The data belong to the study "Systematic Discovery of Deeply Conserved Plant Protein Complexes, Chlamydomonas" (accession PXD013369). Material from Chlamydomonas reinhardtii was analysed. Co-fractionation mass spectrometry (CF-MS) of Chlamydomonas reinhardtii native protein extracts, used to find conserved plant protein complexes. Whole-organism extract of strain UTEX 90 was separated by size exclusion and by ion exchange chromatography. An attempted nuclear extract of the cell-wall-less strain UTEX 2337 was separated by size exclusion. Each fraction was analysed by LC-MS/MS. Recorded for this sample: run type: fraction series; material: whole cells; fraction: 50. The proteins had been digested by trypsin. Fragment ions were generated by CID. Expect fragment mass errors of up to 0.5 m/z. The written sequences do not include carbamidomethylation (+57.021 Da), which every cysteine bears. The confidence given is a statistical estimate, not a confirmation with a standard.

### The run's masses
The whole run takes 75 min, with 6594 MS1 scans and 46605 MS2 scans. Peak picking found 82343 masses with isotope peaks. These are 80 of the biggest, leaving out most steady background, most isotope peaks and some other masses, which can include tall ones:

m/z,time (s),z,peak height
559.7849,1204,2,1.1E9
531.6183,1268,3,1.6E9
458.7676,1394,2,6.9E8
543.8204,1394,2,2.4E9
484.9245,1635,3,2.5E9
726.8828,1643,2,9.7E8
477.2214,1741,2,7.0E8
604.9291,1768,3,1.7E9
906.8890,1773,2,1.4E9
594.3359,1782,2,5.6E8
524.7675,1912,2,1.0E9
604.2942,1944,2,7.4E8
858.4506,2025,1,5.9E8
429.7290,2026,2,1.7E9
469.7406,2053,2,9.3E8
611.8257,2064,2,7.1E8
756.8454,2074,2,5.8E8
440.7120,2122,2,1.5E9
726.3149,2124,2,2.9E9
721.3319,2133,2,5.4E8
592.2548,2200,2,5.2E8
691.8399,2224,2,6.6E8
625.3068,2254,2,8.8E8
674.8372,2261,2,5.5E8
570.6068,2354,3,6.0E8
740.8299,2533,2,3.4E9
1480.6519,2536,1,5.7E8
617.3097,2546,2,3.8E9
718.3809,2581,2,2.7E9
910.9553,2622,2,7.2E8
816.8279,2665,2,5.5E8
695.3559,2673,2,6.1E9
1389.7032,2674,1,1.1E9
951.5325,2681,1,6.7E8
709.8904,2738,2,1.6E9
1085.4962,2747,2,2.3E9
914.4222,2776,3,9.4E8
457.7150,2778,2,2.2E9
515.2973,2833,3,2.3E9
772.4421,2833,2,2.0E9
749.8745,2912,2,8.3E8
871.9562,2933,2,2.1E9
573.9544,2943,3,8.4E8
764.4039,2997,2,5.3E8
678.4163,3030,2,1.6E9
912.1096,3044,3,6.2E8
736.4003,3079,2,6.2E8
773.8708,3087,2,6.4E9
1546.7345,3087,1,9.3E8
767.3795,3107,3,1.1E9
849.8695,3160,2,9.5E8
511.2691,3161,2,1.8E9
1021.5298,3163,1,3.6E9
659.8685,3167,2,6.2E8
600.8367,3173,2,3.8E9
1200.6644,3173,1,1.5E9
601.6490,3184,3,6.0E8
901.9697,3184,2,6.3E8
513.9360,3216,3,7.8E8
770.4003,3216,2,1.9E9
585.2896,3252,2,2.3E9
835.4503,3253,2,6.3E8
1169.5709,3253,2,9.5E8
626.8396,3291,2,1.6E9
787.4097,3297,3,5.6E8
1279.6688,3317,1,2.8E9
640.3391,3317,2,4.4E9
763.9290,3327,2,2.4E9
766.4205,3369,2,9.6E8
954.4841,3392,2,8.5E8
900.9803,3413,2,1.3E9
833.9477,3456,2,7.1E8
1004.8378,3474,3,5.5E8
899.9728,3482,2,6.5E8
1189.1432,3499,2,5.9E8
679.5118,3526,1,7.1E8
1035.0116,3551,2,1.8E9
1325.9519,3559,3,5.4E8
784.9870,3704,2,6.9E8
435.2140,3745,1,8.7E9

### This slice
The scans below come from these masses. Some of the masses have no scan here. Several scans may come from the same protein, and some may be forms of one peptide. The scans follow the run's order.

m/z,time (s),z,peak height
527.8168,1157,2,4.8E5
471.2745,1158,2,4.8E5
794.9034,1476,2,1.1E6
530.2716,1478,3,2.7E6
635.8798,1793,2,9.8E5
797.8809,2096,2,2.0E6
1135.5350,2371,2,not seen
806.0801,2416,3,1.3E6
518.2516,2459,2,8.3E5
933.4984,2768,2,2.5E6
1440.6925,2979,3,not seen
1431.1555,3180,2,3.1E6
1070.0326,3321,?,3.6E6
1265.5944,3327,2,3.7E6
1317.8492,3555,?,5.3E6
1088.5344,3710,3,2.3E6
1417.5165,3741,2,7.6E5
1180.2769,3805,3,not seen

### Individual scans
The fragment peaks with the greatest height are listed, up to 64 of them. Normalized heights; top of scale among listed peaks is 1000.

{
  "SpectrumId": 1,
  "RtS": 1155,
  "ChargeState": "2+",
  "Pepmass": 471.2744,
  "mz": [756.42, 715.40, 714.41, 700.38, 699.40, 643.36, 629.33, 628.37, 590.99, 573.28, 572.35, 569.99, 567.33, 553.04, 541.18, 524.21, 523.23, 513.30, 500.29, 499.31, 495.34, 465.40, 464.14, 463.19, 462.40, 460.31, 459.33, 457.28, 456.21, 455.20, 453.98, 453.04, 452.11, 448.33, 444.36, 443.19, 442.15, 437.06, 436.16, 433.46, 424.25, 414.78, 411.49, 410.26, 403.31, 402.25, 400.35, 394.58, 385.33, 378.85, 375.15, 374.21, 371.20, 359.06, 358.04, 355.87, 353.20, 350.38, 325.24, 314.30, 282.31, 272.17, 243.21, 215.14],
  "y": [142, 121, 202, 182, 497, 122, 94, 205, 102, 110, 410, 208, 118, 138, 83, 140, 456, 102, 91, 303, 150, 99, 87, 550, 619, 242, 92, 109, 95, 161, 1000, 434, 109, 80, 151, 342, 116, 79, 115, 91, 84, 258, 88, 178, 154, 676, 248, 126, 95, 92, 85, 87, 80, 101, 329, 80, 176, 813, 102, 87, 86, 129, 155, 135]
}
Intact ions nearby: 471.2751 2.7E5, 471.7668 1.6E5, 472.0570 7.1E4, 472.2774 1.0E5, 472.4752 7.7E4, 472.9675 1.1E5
Matched peaks:
272.17  y2
400.35  y3
499.31  y4
628.37  y5
699.40  y6
350.38  y6(2+)
243.21  b2
314.30  b3
443.19  b4
215.14  a2
462.40  precursor-H2O(2+)
500.29  y4 13C
629.33  y5 13C
700.38  y6 13C
Proposed peptides:
1) LEAEVKPR: near certain
From: THO complex subunit 2 (CHLRE_12g507700v5, A0A2K3D2S9)

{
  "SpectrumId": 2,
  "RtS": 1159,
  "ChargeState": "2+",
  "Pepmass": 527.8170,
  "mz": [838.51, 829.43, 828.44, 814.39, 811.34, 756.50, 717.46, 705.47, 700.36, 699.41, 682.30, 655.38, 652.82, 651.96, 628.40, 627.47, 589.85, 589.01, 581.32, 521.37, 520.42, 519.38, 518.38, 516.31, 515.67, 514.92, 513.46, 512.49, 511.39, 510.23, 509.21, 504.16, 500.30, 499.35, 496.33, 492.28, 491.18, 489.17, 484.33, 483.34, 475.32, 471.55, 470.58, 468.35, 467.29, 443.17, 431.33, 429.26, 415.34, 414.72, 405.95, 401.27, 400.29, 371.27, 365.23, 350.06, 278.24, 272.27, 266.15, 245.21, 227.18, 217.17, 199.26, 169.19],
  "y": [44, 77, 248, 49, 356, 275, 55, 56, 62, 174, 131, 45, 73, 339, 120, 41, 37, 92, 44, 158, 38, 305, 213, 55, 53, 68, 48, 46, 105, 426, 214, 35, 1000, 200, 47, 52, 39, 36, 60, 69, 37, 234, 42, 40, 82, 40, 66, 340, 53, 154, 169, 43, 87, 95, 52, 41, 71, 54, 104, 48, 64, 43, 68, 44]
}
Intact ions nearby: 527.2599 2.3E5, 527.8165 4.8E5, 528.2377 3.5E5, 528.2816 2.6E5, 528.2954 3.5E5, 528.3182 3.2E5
Relative to scan 1, this peptide measures about 113.09 Da heavier. The two peak together, so the shorter may have broken off the longer in the ion source. Recurring here: that scan's y2, y3, y4, y5 and y6.
Matched peaks:
272.27  y2
400.29  y3
499.35  y4
628.40  y5
699.41  y6
828.44  y7
414.72  y7(2+)
471.55  y8(2+)
227.18  b2
655.38  b6
682.30  y6-NH3
405.95  y7-H2O(2+)
199.26  a2
700.36  y6 13C
829.43  y7 13C
Proposed peptides:
1) LLEAEVKPR: near certain
From: THO complex subunit 2 (CHLRE_12g507700v5, A0A2K3D2S9)

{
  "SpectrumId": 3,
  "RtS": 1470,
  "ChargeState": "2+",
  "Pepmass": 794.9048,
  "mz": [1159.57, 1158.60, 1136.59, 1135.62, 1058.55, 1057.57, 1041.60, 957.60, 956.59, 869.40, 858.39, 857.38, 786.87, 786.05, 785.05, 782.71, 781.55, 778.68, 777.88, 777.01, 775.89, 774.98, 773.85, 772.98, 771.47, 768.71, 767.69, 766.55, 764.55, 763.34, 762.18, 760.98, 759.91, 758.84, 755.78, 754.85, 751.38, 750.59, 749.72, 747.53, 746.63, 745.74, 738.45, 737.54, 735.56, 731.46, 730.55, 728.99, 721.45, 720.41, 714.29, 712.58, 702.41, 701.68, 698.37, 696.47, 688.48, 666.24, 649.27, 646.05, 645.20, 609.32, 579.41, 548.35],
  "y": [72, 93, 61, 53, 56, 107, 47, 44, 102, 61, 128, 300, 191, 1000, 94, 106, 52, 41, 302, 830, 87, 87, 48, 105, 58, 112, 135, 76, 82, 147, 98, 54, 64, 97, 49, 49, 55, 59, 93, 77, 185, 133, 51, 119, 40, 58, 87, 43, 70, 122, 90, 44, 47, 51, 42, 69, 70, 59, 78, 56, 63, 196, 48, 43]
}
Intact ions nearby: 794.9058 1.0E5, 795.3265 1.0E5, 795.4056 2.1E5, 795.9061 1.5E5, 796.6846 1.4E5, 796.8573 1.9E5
Matched peaks:
548.35  y5
649.27  y6
720.41  y7
857.38  y8
956.59  y9
1057.57  y10
1158.60  y11
730.55  y14(2+)
869.40  b8
1041.60  b10
702.41  y7-H2O
714.29  b7-H2O
786.05  precursor-H2O(2+)
721.45  y7 13C
858.39  y8 13C
957.60  y9 13C
1058.55  y10 13C
1159.57  y11 13C
Proposed peptides:
1) EGLMTTVHATTATQK: near certain
From: Glyceraldehyde-3-phosphate dehydrogenase, cytosolic (GAPC, P49644)

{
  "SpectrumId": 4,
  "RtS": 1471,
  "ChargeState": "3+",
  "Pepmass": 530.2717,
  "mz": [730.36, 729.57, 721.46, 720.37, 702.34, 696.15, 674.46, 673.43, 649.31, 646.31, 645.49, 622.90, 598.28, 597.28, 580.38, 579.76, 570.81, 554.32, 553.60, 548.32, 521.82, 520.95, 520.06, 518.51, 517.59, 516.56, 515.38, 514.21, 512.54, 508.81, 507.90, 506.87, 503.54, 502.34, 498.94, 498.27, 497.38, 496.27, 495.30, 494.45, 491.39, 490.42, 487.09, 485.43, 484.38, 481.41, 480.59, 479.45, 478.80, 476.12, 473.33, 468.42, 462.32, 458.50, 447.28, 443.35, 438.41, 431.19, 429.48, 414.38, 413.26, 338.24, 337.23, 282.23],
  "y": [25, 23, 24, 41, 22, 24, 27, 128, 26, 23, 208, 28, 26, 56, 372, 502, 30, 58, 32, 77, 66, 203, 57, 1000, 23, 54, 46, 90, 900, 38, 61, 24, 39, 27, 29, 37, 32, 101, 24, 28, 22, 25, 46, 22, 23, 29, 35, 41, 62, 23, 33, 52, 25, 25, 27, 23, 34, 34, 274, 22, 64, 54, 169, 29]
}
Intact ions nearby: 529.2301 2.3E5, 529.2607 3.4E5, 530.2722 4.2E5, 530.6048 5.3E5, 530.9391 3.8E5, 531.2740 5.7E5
Matched peaks:
447.28  y4
548.32  y5
720.37  y7
429.48  y8(2+)
579.76  y11(2+)
645.49  y12(2+)
431.19  b4
514.21  b5-H2O
512.54  b10-H2O(2+)
721.46  y7 13C
Proposed peptides:
1) EGLMTTVHATTATQK: near certain
From: Glyceraldehyde-3-phosphate dehydrogenase, cytosolic (GAPC, P49644)

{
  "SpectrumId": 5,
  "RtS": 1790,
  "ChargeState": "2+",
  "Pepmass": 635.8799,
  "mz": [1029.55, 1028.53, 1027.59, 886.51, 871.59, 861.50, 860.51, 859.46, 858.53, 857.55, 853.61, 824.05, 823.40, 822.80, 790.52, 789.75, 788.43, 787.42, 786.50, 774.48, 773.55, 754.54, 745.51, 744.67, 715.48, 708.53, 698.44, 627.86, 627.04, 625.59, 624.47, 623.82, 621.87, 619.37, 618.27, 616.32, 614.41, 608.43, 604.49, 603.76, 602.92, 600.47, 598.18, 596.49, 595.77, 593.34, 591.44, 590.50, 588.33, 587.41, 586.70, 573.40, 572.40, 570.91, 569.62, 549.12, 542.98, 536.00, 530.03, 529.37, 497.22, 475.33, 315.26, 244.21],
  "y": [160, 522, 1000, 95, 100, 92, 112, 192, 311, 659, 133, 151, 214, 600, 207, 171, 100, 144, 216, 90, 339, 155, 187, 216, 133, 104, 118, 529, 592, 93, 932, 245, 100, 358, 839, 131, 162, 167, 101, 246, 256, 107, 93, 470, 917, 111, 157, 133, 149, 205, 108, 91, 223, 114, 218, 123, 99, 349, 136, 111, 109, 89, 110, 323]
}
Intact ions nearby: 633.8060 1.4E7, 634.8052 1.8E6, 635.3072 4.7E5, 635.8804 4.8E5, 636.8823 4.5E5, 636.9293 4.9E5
Matched peaks:
244.21  y2
587.41  y5
715.48  y6
786.50  y7
857.55  y8
536.00  y10(2+)
315.26  b3
1027.59  b10
698.44  y6-NH3
627.04  precursor-H2O(2+)
858.53  y8 13C
1028.53  b10 13C
Proposed peptides:
1) SLNVAAKPFVPK: near certain
From: THO complex subunit 2 (CHLRE_12g507700v5, A0A2K3D2S9)

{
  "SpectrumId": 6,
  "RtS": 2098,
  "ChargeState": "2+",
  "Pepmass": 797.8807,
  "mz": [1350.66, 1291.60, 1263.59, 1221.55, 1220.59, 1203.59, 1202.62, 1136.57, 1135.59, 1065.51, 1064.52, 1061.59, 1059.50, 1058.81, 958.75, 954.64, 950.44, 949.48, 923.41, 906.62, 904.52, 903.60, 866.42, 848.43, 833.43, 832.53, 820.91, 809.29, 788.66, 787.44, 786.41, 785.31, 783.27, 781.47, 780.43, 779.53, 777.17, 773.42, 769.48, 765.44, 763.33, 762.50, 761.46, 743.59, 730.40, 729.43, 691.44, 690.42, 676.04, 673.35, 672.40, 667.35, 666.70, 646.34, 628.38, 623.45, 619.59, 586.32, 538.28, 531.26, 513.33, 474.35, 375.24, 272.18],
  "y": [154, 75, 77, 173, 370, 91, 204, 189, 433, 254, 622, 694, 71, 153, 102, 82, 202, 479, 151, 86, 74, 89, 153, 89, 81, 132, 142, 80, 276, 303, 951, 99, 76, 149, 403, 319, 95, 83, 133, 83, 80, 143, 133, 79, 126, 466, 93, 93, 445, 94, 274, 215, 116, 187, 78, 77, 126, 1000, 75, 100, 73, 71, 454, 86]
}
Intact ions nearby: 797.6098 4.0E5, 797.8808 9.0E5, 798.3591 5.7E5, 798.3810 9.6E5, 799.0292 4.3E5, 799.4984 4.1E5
Matched peaks:
375.24  y3
474.35  y4
672.40  y6
729.43  y7
786.41  y8
949.48  y9
1064.52  y10
1135.59  y11
1350.66  y13
676.04  y13(2+)
531.26  b5
646.34  b6
809.29  b7
866.42  b8
923.41  b9
1220.59  b12
1291.60  b13
623.45  y12-H2O(2+)
513.33  b5-H2O
628.38  b6-H2O
848.43  b8-H2O
1202.62  b12-H2O
673.35  y6 13C
730.40  y7 13C
787.44  y8 13C
950.44  y9 13C
1065.51  y10 13C
1136.57  y11 13C
1221.55  b12 13C
Proposed peptides:
1) MLSQADYGGPTVAER: near certain
From: THO complex subunit 2 (CHLRE_12g507700v5, A0A2K3D2S9)

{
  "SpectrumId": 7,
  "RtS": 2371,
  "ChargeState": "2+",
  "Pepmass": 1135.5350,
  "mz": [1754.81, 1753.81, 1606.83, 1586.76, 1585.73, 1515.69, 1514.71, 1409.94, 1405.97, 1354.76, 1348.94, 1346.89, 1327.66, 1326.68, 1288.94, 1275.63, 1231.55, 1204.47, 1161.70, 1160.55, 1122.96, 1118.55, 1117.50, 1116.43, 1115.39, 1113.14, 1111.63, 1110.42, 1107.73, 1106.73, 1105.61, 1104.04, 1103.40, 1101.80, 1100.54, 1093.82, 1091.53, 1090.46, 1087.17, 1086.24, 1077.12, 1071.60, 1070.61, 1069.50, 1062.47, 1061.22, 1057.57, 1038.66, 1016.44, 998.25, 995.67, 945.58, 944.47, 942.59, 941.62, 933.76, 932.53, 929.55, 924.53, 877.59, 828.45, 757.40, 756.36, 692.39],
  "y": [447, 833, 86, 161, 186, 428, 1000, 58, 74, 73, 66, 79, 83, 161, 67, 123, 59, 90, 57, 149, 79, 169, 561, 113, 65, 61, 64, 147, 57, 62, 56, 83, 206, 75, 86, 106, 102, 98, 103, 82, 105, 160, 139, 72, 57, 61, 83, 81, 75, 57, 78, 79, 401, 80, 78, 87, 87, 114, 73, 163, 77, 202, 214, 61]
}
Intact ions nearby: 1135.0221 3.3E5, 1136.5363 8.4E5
Matched peaks:
944.47  y9
1160.55  y11
1275.63  y12
1514.71  y15
1585.73  y16
1753.81  y18
877.59  y18(2+)
941.62  y19(2+)
756.36  b8
924.53  b10
995.67  b11
1110.42  b12
1326.68  b14
932.53  y19-H2O(2+)
945.58  y9 13C
1161.70  y11 13C
1327.66  b14 13C
1515.69  y15 13C
1586.76  y16 13C
1754.81  y18 13C
Proposed peptides:
1) GM(ox)ALQPAAPAADSEPGACDGVLR: near certain
From: ApaG domain-containing protein (CHLRE_01g005900v5, A0A2K3E540)

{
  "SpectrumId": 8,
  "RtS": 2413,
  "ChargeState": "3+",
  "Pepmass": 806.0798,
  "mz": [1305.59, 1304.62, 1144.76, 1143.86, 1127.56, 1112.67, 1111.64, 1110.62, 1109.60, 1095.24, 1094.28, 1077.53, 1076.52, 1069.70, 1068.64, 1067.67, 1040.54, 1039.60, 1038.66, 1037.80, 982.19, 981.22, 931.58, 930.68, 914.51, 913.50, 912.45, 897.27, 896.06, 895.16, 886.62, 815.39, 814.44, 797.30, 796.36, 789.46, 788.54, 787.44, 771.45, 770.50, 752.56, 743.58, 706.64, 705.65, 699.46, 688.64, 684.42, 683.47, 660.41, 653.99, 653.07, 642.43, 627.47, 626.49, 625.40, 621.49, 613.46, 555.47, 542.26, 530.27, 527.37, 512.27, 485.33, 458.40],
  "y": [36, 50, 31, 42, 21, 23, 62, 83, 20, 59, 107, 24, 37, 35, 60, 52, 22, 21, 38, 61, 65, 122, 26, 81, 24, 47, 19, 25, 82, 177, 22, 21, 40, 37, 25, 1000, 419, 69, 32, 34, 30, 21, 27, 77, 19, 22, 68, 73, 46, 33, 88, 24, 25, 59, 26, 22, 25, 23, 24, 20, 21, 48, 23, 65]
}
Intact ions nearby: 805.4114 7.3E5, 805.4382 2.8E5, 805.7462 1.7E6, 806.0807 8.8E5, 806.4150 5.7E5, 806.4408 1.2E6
Matched peaks:
527.37  y4
683.47  y6
814.44  y7
913.50  y8
1076.52  y9
1304.62  y11
653.07  y11(2+)
930.68  y17(2+)
981.22  y18(2+)
1094.28  y20(2+)
555.47  b5
626.49  b6
1110.62  b11
895.16  b17(2+) or y16(2+)
627.47  b6 13C
815.39  y7 13C
914.51  y8 13C
1077.53  y9 13C
1111.64  b11 13C
1305.59  y11 13C
Proposed peptides:
1) KVIITAPSNDAPMYVMGVNHEK as its M+2 isotope: near certain
From: Glyceraldehyde-3-phosphate dehydrogenase, cytosolic (GAPC, P49644)

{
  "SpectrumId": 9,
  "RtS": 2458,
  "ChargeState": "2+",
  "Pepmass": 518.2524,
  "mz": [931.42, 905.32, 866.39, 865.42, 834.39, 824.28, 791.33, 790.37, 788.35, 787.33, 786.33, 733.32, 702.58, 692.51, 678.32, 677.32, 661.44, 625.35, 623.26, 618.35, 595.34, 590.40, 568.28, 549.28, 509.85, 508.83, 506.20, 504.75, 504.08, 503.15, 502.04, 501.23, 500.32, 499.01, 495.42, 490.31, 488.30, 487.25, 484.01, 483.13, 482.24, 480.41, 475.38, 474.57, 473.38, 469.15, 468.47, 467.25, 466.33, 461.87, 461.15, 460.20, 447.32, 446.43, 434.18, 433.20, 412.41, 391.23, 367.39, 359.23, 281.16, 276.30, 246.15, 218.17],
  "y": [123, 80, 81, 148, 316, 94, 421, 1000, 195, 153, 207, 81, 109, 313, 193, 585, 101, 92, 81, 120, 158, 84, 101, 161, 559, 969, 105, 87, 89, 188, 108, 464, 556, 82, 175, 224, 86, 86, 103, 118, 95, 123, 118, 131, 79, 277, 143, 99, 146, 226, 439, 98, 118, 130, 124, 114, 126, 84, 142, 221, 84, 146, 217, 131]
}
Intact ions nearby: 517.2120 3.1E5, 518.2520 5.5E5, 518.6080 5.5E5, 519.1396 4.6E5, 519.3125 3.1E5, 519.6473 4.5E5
Matched peaks:
434.18  y4
549.28  y5
677.32  y6
461.15  y8(2+)
359.23  b3
487.25  b4
733.32  b6
246.15  b2 or y2
790.37  y7 or b7
508.83  precursor-H2O(2+)
678.32  y6 13C
Proposed peptides:
1) NMLQDMGVK: near certain
From: GTP cyclohydrolase II (CHLRE_09g393900v5, A0A2K3DDB1)

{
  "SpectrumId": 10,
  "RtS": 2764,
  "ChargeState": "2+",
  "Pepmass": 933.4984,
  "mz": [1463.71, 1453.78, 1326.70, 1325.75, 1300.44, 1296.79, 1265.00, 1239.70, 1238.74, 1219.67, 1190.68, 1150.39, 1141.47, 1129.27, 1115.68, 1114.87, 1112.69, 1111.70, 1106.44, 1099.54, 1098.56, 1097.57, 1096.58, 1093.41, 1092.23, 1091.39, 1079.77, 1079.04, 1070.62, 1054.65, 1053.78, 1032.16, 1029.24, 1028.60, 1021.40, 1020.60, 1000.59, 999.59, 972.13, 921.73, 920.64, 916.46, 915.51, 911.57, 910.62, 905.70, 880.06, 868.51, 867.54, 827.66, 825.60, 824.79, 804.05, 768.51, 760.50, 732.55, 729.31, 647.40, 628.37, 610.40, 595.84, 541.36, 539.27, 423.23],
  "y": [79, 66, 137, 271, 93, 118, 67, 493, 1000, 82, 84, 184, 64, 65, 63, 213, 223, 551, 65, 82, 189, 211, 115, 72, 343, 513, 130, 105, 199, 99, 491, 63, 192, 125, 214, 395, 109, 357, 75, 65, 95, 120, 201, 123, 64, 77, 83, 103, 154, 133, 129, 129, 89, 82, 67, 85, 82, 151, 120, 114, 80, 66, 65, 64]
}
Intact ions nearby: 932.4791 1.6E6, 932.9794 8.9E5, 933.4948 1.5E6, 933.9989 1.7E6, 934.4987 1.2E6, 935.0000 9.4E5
Matched peaks:
647.40  y6
760.50  y7
999.59  y10
1070.62  y11
1238.74  y13
1325.75  y14
1453.78  y16
827.66  y18(2+)
541.36  b6
628.37  b7
867.54  b10
1219.67  b14
911.57  y9-NH3
610.40  b7-H2O
768.51  a9
868.51  b10 13C
1000.59  y10 13C
1239.70  y13 13C
1326.70  y14 13C
Proposed peptides:
1) LVAEGASPAAAPAIGAALCR: very likely
From: THO complex subunit 2 (CHLRE_12g507700v5, A0A2K3D2S9)

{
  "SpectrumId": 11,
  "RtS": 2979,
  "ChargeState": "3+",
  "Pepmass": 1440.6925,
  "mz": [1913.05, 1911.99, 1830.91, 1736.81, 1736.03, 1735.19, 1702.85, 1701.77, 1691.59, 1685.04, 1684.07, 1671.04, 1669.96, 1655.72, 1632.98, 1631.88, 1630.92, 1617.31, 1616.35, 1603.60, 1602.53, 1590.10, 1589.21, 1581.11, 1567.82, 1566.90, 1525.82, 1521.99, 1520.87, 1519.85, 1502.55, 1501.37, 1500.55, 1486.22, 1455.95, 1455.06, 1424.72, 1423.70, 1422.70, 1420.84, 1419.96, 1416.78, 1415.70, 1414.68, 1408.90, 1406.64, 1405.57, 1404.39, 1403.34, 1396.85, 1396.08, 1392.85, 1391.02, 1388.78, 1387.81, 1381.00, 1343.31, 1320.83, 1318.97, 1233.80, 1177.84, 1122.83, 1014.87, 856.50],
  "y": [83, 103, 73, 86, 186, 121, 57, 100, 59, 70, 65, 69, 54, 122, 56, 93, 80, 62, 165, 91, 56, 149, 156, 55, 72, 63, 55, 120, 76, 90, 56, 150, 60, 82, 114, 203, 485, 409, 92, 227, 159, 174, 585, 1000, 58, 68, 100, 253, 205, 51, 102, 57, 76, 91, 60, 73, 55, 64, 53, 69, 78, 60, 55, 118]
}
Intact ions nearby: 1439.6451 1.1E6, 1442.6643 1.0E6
Matched peaks: no assignments
Proposed peptides: unidentified

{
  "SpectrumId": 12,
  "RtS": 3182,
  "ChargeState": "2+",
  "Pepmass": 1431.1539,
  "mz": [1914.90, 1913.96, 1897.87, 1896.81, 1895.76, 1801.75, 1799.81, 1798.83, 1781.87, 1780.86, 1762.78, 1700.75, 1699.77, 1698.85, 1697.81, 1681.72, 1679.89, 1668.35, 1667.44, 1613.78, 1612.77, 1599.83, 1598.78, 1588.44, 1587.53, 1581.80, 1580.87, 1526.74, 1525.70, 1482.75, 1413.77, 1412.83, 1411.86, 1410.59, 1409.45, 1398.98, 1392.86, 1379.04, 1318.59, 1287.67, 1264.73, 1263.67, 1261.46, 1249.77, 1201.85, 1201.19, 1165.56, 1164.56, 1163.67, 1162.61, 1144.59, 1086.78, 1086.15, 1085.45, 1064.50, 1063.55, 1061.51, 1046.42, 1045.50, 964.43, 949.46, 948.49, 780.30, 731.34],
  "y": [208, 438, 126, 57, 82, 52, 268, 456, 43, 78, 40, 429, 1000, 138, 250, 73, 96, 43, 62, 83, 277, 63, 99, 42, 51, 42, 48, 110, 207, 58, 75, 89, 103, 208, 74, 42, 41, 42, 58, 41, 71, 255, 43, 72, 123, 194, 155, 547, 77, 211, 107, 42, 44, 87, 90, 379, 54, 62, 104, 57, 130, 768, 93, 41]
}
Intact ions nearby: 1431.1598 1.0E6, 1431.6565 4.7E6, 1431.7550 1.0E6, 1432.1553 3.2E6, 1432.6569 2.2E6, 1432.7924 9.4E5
Matched peaks:
780.30  y7
948.49  y9
1164.56  y11
1263.67  y12
1410.59  y13
1525.70  y14
1612.77  y15
1699.77  y16
1798.83  y17
1897.87  y18
964.43  b9
1162.61  b11
1249.77  b12
1598.78  b15
1697.81  b16
1913.96  b18
1681.72  y16-H2O
1287.67  y24-H2O(2+)
1144.59  b11-H2O
1318.59  b13-H2O
1580.87  b15-H2O
1679.89  b16-H2O
1045.50  b10-H2O or y10-H2O
1063.55  y10 or b10
949.46  y9 13C
1163.67  b11 13C
1165.56  y11 13C
1264.73  y12 13C
1526.74  y14 13C
1581.80  b15-H2O 13C
1599.83  b15 13C
1613.78  y15 13C
1698.85  b16 13C
1700.75  y16 13C
1799.81  y17 13C
1914.90  b18 13C
Proposed peptides:
1) GVLAYTDEDVVSSDFVTDPASCTVDAK: very likely
From: Glyceraldehyde-3-phosphate dehydrogenase, cytosolic (GAPC, P49644)

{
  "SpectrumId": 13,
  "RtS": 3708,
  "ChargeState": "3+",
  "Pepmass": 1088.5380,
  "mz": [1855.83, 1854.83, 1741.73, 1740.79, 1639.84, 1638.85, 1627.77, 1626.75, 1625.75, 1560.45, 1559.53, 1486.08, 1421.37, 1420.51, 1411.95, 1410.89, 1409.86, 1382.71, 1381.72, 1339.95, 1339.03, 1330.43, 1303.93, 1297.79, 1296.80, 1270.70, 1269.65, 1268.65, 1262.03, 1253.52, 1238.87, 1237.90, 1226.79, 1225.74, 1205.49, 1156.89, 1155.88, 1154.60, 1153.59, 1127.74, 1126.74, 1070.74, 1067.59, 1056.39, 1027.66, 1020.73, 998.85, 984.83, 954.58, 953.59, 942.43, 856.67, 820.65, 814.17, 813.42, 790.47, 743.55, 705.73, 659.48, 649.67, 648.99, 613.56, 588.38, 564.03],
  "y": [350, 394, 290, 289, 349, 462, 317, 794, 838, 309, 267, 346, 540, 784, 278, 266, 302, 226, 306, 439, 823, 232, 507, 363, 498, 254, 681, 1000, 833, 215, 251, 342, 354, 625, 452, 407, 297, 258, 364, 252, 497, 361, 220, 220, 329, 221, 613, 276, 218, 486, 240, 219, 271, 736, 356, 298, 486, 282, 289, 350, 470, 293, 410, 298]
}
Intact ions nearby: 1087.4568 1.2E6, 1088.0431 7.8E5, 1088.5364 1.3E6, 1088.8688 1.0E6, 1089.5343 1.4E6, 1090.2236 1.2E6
Matched peaks:
588.38  y4
659.48  y5
790.47  y6
953.59  y7
1153.59  y9
1268.65  y10
1381.72  y11
1625.75  y13
813.42  y13(2+)
1740.79  y14
1854.83  y15
984.83  y16(2+)
1027.66  b9
1126.74  b10
564.03  b10(2+)
1225.74  b11
613.56  b11(2+)
1296.80  b12
648.99  b12(2+)
1409.86  b13
705.73  b13(2+)
1638.85  b15
942.43  b17(2+)
998.85  b18(2+)
1056.39  b19(2+)
1237.90  b22(2+)
1339.03  b24(2+)
1420.51  b25(2+)
1486.08  b26(2+)
1559.53  b27(2+)
954.58  y7 13C
1127.74  b10 13C
1154.60  y9 13C
1226.79  b11 13C
1269.65  y10 13C
1382.71  y11 13C
1410.89  b13 13C
1626.75  y13 13C
1639.84  b15 13C
1741.73  y14 13C
1855.83  y15 13C
Proposed peptides:
1) ATMLRPDIEVVAINDPFIDAEYMAYMFK: very likely
From: Glyceraldehyde-3-phosphate dehydrogenase, cytosolic (GAPC, P49644)

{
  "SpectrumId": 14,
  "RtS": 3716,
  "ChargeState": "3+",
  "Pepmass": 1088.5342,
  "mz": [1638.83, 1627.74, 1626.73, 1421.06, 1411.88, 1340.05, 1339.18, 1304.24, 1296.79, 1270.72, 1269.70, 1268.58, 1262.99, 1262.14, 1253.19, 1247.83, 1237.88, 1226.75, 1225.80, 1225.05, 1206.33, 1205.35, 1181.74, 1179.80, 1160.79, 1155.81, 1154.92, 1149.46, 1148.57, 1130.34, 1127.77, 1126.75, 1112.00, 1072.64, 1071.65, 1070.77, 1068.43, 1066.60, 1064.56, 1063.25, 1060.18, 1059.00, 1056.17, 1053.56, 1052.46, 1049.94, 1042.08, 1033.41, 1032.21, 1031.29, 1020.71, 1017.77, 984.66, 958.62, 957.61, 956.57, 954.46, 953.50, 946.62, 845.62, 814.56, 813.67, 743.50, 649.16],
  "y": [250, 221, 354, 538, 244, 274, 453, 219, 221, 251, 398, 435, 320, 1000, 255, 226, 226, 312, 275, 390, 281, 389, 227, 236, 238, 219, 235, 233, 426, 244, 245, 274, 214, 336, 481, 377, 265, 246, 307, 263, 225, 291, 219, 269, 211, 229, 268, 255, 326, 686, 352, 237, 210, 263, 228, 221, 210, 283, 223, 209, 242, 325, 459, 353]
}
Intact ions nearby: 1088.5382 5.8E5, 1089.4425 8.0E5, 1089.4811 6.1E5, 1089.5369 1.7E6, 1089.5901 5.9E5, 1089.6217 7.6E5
The same precursor as scan 13 and at about the same time. Recurring here: scan 13's b12(2+), b15, b19(2+), b22(2+), y7, y10, y13(2+) and y16(2+).
Matched peaks:
953.50  y7
1268.58  y10
813.67  y13(2+)
984.66  y16(2+)
1031.29  y26(3+)
1126.75  b10
1296.79  b12
649.16  b12(2+)
1638.83  b15
1056.17  b19(2+)
1237.88  b22(2+)
954.46  y7 13C
1127.77  b10 13C
1269.70  y10 13C
Proposed peptides:
1) ATMLRPDIEVVAINDPFIDAEYMAYMFK: very likely
From: Glyceraldehyde-3-phosphate dehydrogenase, cytosolic (GAPC, P49644)

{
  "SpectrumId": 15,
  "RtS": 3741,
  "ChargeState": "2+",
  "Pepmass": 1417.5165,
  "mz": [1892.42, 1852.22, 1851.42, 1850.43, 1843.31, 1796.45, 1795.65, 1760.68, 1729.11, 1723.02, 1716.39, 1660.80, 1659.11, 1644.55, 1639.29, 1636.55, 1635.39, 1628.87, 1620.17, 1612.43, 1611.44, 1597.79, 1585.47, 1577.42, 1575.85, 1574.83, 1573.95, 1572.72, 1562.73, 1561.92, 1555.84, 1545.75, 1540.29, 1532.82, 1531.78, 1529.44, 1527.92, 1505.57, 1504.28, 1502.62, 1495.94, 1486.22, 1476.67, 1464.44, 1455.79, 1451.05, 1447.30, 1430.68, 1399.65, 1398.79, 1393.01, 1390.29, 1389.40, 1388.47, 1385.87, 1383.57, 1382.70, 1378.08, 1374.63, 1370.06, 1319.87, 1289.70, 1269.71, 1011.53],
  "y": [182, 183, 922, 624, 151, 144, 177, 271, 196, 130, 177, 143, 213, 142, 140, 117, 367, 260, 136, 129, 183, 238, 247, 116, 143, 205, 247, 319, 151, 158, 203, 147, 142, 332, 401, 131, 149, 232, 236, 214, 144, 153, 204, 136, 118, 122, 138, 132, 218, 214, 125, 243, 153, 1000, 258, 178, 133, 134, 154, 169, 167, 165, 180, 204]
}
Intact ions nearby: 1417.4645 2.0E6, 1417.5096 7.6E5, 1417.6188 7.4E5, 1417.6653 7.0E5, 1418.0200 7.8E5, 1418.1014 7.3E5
Matched peaks: no assignments
Proposed peptides: not identified

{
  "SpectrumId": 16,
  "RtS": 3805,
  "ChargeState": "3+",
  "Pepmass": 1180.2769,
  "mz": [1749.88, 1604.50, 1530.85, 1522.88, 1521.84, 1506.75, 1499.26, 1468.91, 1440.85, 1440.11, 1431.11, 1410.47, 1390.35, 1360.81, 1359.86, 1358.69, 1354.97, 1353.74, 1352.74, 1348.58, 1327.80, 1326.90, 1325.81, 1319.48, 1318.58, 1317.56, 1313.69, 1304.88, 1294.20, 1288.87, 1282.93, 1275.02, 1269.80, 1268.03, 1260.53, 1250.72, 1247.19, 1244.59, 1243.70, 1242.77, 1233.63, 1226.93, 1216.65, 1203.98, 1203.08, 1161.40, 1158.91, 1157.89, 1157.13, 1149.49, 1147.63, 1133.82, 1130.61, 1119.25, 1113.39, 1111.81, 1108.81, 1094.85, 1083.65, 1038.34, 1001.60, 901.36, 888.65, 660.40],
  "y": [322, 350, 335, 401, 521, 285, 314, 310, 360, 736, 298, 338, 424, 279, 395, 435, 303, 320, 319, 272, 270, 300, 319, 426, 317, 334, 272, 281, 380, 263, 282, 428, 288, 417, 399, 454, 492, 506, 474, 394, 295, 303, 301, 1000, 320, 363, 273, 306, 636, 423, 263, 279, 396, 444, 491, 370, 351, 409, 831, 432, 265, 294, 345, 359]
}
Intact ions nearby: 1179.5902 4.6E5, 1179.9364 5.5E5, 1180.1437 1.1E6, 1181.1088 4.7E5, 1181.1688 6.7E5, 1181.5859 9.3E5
Matched peaks:
660.40  y6
888.65  y8
1001.60  y9
1243.70  y11
1358.69  y12
1521.84  y13
1749.88  y15
1325.81  b24(2+)
1390.35  b25(2+)
1440.11  b26(2+)
1604.50  b29(2+)
1431.11  b26-H2O(2+) or b26-NH3(2+)
1359.86  y12 13C
1522.88  y13 13C
Proposed peptides:
1) VAHANPMPVMEAVVTQIEVYDNQIEVSLEALK as its M+1 isotope: likely
2) VAHAN(deam)PMPVMEAVVTQIEVYDNQIEVSLEALK: long shot
The 1 Da shift has two readings: isotope or deamidation.
From: THO complex subunit 2 (CHLRE_12g507700v5, A0A2K3D2S9)

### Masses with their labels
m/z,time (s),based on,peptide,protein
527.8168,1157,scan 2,LLEAEVKPR,THO complex subunit 2 (A0A2K3D2S9)
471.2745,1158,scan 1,LEAEVKPR,THO complex subunit 2 (A0A2K3D2S9)
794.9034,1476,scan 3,EGLMTTVHATTATQK,GAPC
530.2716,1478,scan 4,EGLMTTVHATTATQK,GAPC
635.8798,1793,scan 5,SLNVAAKPFVPK,THO complex subunit 2 (A0A2K3D2S9)
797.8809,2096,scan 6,MLSQADYGGPTVAER,THO complex subunit 2 (A0A2K3D2S9)
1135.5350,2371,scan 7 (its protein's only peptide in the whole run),GM(ox)ALQPAAPAADSEPGACDGVLR,ApaG domain-containing protein (A0A2K3E540) (rests on one peptide)
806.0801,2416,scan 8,KVIITAPSNDAPMYVMGVNHEK as its M+2 isotope,GAPC
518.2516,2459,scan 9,NMLQDMGVK,GTP cyclohydrolase II (A0A2K3DDB1)
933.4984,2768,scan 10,LVAEGASPAAAPAIGAALCR,THO complex subunit 2 (A0A2K3D2S9)
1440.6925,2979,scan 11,not assigned,-
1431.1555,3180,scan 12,GVLAYTDEDVVSSDFVTDPASCTVDAK,GAPC
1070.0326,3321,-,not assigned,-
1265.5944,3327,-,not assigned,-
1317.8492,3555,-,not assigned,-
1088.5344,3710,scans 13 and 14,ATMLRPDIEVVAINDPFIDAEYMAYMFK,GAPC
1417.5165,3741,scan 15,not assigned,-
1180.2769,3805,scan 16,VAHANPMPVMEAVVTQIEVYDNQIEVSLEALK as its M+1 isotope (uncertain),THO complex subunit 2 (A0A2K3D2S9)

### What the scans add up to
- Scans 1, 2, 5, 6, 10 and 16: 6 peptides of THO complex subunit 2 (CHLRE_12g507700v5, A0A2K3D2S9). These scans cover residues 407-435, 691-722, 1457-1471 and 1515-1526 of its 1870 residues.
- Scans 3, 4, 8, 12, 13 and 14: 4 peptides of Glyceraldehyde-3-phosphate dehydrogenase, cytosolic (GAPC, P49644). These scans cover residues 22-49, 119-140, 174-188 and 274-300 of its 341 residues.